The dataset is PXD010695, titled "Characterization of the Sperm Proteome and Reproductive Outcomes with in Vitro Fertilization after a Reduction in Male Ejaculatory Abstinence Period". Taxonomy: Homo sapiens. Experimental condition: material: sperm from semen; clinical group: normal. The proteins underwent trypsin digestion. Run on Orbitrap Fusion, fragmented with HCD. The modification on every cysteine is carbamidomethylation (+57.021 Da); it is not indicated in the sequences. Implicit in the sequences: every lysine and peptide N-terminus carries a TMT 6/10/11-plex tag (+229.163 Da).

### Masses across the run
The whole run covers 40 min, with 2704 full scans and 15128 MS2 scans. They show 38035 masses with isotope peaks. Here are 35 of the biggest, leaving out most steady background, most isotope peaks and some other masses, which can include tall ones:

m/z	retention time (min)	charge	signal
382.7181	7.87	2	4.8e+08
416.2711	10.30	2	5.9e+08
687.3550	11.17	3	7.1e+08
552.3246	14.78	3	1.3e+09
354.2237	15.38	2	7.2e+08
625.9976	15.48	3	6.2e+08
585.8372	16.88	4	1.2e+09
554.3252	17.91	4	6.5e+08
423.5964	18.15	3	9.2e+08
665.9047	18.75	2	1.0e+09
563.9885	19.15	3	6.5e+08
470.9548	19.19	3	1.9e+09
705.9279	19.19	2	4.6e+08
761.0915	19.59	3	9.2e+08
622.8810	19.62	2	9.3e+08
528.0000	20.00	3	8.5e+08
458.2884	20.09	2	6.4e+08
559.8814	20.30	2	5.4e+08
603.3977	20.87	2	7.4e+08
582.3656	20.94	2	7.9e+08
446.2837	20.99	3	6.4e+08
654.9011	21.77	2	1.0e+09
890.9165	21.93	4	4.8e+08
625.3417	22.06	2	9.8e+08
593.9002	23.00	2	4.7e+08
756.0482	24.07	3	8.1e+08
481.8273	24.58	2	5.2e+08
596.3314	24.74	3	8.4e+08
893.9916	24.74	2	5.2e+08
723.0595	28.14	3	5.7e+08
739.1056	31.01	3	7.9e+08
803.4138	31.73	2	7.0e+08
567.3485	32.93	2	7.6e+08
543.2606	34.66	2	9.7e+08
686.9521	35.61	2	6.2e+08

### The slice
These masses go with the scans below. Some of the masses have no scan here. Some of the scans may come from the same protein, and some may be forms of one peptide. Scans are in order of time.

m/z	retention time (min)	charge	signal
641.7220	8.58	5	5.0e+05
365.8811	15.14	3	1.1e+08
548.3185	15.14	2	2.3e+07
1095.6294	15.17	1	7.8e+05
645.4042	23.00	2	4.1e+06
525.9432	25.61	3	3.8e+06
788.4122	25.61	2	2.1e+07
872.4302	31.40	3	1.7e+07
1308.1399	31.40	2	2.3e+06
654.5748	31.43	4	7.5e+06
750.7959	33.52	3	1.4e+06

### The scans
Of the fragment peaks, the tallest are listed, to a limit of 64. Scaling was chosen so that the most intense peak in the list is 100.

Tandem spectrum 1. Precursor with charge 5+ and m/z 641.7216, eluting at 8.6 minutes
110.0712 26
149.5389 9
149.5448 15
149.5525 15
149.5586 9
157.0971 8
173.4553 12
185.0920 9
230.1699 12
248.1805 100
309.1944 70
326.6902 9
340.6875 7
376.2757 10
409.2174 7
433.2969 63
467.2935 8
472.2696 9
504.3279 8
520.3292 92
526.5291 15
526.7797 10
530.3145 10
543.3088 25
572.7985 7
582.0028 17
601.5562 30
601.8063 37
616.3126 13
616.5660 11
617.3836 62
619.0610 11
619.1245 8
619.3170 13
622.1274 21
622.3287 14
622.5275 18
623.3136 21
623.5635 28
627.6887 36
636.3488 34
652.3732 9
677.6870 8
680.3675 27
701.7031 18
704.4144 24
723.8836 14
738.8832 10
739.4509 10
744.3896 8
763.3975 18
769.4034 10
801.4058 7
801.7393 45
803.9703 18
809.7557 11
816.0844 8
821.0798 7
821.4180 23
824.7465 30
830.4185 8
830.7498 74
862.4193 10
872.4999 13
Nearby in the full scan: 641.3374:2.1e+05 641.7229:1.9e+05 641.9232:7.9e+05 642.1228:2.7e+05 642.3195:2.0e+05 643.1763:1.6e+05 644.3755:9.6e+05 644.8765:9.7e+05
Proposed peptide: none found

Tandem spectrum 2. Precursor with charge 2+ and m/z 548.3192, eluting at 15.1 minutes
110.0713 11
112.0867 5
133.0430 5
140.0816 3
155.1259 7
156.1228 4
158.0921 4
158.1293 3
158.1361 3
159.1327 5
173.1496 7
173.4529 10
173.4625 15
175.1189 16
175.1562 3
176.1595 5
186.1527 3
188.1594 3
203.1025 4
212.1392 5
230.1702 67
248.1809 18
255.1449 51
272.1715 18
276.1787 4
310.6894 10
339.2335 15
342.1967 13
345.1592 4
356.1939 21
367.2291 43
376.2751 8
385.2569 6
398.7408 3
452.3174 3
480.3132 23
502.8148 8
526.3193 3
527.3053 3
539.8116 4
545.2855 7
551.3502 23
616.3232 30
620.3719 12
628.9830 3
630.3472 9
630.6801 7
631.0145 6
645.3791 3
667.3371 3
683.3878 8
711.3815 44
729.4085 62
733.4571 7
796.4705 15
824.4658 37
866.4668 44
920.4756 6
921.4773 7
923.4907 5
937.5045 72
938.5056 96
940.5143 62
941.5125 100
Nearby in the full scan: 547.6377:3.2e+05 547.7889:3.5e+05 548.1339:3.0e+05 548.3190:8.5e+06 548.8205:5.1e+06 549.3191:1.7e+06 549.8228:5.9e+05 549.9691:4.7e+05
Proposed peptide: HLACLPR
Assignment confidence: 99%
Source protein: Metalloproteinase inhibitor 1 (TIMP1, P01033)
Assigned peaks: immonium H = 110.0713, immonium R-NH3 = 112.0867, immonium C(cam) = 133.0430, y1-NH3 = 158.0921, y1 = 175.1189, intact tag = 230.1702, y2-NH3 = 255.1449, y2 = 272.1715, a1 = 339.2335, internal LAC = 345.1592, b4²⁺ = 356.1939, b1 = 367.2291, y3 = 385.2569, a2 = 452.3174, b2 = 480.3132, y4 = 545.2855, b3 = 551.3502, y5 = 616.3232, a4 = 683.3878, b4 = 711.3815, y6 = 729.4085, a5 = 796.4705, b5 = 824.4658

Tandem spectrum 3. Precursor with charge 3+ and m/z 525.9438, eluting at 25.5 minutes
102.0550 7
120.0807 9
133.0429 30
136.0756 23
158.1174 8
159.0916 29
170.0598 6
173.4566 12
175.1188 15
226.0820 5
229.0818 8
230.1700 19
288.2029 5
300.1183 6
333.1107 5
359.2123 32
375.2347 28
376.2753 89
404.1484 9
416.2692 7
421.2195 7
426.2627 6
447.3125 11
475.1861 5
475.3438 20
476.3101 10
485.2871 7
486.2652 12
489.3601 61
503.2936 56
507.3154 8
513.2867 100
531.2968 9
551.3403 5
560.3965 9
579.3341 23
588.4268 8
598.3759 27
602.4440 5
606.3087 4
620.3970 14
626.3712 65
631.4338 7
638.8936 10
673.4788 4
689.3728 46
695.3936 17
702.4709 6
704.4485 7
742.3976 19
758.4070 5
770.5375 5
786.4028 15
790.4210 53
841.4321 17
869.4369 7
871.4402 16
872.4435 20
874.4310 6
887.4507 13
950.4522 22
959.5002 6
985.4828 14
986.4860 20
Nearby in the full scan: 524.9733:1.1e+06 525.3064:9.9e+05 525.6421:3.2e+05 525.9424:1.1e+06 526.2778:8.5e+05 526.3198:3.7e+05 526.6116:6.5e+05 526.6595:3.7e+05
Proposed peptide: EPGLCTWQSLR
Assignment confidence: 99%
Source protein: Metalloproteinase inhibitor 1 (TIMP1, P01033)
Assigned peaks: immonium E = 102.0550, immonium C(cam) = 133.0429, immonium W = 159.0916, y1 = 175.1188, intact tag = 230.1700, y2 = 288.2029, b1 = 359.2123, y3 = 375.2347, a3 = 485.2871, y4-NH3 = 486.2652, y4 = 503.2936, b3 = 513.2867, a4 = 598.3759, b4 = 626.3712, y5 = 689.3728, a5 = 758.4070, b5 = 786.4028, y6 = 790.4210, b6-H2O = 869.4369, b6 = 887.4507, y7 = 950.4522

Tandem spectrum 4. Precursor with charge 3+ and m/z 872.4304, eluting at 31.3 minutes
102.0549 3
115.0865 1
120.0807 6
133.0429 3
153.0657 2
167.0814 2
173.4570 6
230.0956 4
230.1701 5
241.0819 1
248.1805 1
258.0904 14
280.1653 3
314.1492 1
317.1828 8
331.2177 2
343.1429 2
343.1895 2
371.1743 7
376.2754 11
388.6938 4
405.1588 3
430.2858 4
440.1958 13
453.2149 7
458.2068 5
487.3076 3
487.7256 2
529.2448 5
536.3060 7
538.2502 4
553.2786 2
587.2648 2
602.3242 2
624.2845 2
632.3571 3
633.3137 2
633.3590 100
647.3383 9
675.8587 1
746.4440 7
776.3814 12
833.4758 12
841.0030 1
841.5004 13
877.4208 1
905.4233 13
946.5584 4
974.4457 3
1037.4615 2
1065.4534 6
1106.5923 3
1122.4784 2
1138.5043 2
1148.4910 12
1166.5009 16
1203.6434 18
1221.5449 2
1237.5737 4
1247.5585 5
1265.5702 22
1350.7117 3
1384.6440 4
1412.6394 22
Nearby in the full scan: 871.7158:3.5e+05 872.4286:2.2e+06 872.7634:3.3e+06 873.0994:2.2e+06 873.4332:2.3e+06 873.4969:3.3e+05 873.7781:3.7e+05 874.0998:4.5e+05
Proposed peptide: TVGCEECTVFPCLSIPCK
Assignment confidence: 99%
Source protein: Metalloproteinase inhibitor 1 (TIMP1, P01033)
Assigned peaks: immonium E = 102.0549, immonium F = 120.0807, immonium C(cam) = 133.0429, internal PC-CO = 230.0956, intact tag = 230.1701, internal PC = 258.0904, y3²⁺ = 317.1828, b1 = 331.2177, internal PCL = 371.1743, y1 = 376.2754, internal FPC = 405.1588, b2 = 430.2858, internal PCLS = 458.2068, b3 = 487.3076, y2 = 536.3060, y8²⁺ = 602.3242, y3 = 633.3590, b4 = 647.3383, y9²⁺ = 675.8587, y4 = 746.4440, b5 = 776.3814, y5 = 833.4758, b6 = 905.4233, y6 = 946.5584, a7 = 1037.4615, b7 = 1065.4534, y7 = 1106.5923, a8 = 1138.5043, b8-H2O = 1148.4910, b8 = 1166.5009, y8 = 1203.6434, a9 = 1237.5737, b9-H2O = 1247.5585, b9 = 1265.5702, y9 = 1350.7117, a10 = 1384.6440, b10 = 1412.6394

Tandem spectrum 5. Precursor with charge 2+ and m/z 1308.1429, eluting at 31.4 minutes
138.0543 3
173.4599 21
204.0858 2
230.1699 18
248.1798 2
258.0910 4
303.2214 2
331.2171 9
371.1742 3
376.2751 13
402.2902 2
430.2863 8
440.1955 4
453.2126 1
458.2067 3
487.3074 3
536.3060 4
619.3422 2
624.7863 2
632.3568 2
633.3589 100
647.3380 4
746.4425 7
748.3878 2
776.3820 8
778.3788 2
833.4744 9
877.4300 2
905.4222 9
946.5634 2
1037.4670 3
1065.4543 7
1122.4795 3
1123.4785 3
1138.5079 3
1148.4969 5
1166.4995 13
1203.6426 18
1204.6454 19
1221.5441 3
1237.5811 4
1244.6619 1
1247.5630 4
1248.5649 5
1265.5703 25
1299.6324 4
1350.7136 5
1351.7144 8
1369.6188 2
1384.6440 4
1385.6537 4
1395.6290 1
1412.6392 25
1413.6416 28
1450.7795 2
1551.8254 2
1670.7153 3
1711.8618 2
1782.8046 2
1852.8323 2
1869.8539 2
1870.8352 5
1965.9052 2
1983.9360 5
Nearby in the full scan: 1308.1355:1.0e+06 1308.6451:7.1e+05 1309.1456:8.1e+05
Same neutral mass as scan 4, in a different charge state and at about the same time. The peaks in common include scan 4's y1, y2, y3, y4, y5, y6, y8 and y9.
Proposed peptide: TVGCEECTVFPCLSIPCK
Assignment confidence: 99%
Source protein: Metalloproteinase inhibitor 1 (TIMP1, P01033)
Assigned peaks: intact tag = 230.1699, internal PC = 258.0910, a1 = 303.2214, b1 = 331.2171, internal PCL = 371.1742, y1 = 376.2751, a2 = 402.2902, b2 = 430.2863, internal PCLS = 458.2067, b3 = 487.3074, y2 = 536.3060, a4 = 619.3422, y3 = 633.3589, b4 = 647.3380, y4 = 746.4425, a5 = 748.3878, b5 = 776.3820, y5 = 833.4744, a6 = 877.4300, b6 = 905.4222, y6 = 946.5634, b7 = 1065.4543, a8 = 1138.5079, b8-H2O = 1148.4969, b8 = 1166.4995, y8 = 1203.6426, y8 iso1 = 1204.6454, a9 = 1237.5811, b9-H2O = 1247.5630, b9-H2O iso1 = 1248.5649, b9 = 1265.5703, precursor-NH3²⁺ = 1299.6324, y9 = 1350.7136, y9 iso1 = 1351.7144, a10 = 1384.6440, a10 iso1 = 1385.6537, b10 = 1412.6392, b10 iso1 = 1413.6416, b13 = 1782.8046

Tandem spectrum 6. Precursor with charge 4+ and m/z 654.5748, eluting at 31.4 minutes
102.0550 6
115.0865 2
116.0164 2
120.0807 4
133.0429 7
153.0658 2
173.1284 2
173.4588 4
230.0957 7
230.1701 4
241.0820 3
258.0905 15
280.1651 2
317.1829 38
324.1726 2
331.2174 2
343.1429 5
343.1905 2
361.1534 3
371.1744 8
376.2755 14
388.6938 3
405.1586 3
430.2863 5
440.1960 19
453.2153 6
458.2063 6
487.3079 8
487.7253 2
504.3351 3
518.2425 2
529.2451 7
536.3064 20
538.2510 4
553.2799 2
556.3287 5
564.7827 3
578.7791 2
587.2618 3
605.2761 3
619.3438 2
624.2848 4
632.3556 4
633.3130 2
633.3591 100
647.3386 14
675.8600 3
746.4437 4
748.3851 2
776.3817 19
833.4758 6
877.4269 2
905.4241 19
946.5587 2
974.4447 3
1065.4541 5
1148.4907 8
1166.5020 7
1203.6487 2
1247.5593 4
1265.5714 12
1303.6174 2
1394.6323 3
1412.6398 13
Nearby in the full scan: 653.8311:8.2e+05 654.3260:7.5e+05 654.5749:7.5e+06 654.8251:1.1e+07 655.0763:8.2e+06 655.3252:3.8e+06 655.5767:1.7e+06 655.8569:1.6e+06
The same neutral mass as scan 4, in a different charge state and at about the same time. Recurring here: scan 4's y2, y3, y3²⁺, y4, y5, y6, y8 and y9²⁺.
Proposed peptide: TVGCEECTVFPCLSIPCK
Assignment confidence: 99%
Source protein: Metalloproteinase inhibitor 1 (TIMP1, P01033)
Assigned peaks: immonium E = 102.0550, immonium F = 120.0807, immonium C(cam) = 133.0429, internal PC-CO = 230.0957, intact tag = 230.1701, internal PC = 258.0905, y3²⁺ = 317.1829, b1 = 331.2174, internal CTV-H2O = 343.1429, internal CTV = 361.1534, internal PCL = 371.1744, y1 = 376.2755, internal FPC = 405.1586, b2 = 430.2863, internal PCLS = 458.2063, b3 = 487.3079, internal FPCL = 518.2425, y2 = 536.3064, a4 = 619.3438, y3 = 633.3591, b4 = 647.3386, y9²⁺ = 675.8600, y4 = 746.4437, a5 = 748.3851, b5 = 776.3817, y5 = 833.4758, a6 = 877.4269, b6 = 905.4241, y6 = 946.5587, b7 = 1065.4541, b8-H2O = 1148.4907, b8 = 1166.5020, y8 = 1203.6487, b9-H2O = 1247.5593, b9 = 1265.5714, b10-H2O = 1394.6323, b10 = 1412.6398

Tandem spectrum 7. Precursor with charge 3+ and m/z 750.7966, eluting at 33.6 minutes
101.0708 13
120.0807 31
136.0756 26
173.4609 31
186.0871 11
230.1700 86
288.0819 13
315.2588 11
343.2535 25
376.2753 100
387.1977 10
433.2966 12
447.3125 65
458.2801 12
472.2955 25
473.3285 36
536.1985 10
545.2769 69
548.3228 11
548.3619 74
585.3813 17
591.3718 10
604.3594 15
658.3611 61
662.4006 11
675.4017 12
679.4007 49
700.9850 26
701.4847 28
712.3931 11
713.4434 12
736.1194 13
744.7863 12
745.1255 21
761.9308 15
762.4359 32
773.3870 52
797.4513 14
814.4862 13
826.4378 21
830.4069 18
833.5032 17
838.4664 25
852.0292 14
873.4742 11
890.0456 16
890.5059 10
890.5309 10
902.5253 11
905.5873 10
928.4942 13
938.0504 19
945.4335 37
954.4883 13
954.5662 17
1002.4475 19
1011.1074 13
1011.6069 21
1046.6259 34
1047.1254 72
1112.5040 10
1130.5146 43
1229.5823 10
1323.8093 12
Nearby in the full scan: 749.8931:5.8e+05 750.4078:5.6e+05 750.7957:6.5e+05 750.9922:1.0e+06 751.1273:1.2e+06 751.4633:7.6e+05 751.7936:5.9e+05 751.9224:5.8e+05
Proposed peptide: IEIQTLTGLFKGDK
Assignment confidence: 99%
Source protein: Caspase-6 (CASP6, P55212)
Assigned peaks: immonium Q = 101.0708, immonium F = 120.0807, intact tag = 230.1700, a1 = 315.2588, b1 = 343.2535, y1 = 376.2753, b2 = 472.2955, y3 = 548.3228, b3 = 585.3813, y8²⁺ = 662.4006, b4 = 713.4434, precursor-H2O³⁺ = 744.7863, precursor-NH3³⁺ = 745.1255, b5-NH3 = 797.4513, b5 = 814.4862, y11²⁺ = 833.5032, b11²⁺ = 852.0292, y12²⁺ = 890.0456, y4 = 905.5873, b13²⁺ = 938.0504, y13²⁺ = 954.5662, b7-NH3 = 1011.6069, y8 = 1323.8093

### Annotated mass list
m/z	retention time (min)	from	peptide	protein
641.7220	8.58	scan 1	not assigned	-
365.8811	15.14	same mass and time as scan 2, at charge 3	HLACLPR	TIMP1
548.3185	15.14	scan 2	HLACLPR	TIMP1
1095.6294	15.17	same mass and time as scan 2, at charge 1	HLACLPR	TIMP1
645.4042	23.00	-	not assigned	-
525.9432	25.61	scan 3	EPGLCTWQSLR	TIMP1
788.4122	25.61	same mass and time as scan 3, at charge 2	EPGLCTWQSLR	TIMP1
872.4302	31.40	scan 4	TVGCEECTVFPCLSIPCK	TIMP1
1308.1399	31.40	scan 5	TVGCEECTVFPCLSIPCK	TIMP1
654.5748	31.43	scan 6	TVGCEECTVFPCLSIPCK	TIMP1
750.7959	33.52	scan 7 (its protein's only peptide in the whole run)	IEIQTLTGLFKGDK	CASP6 (rests on one peptide)

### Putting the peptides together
- Scans 2, 3, 4, 5 and 6: 3 peptides of Metalloproteinase inhibitor 1 (TIMP1, P01033). These scans cover residues 144-161 and 186-203 of its 207 residues.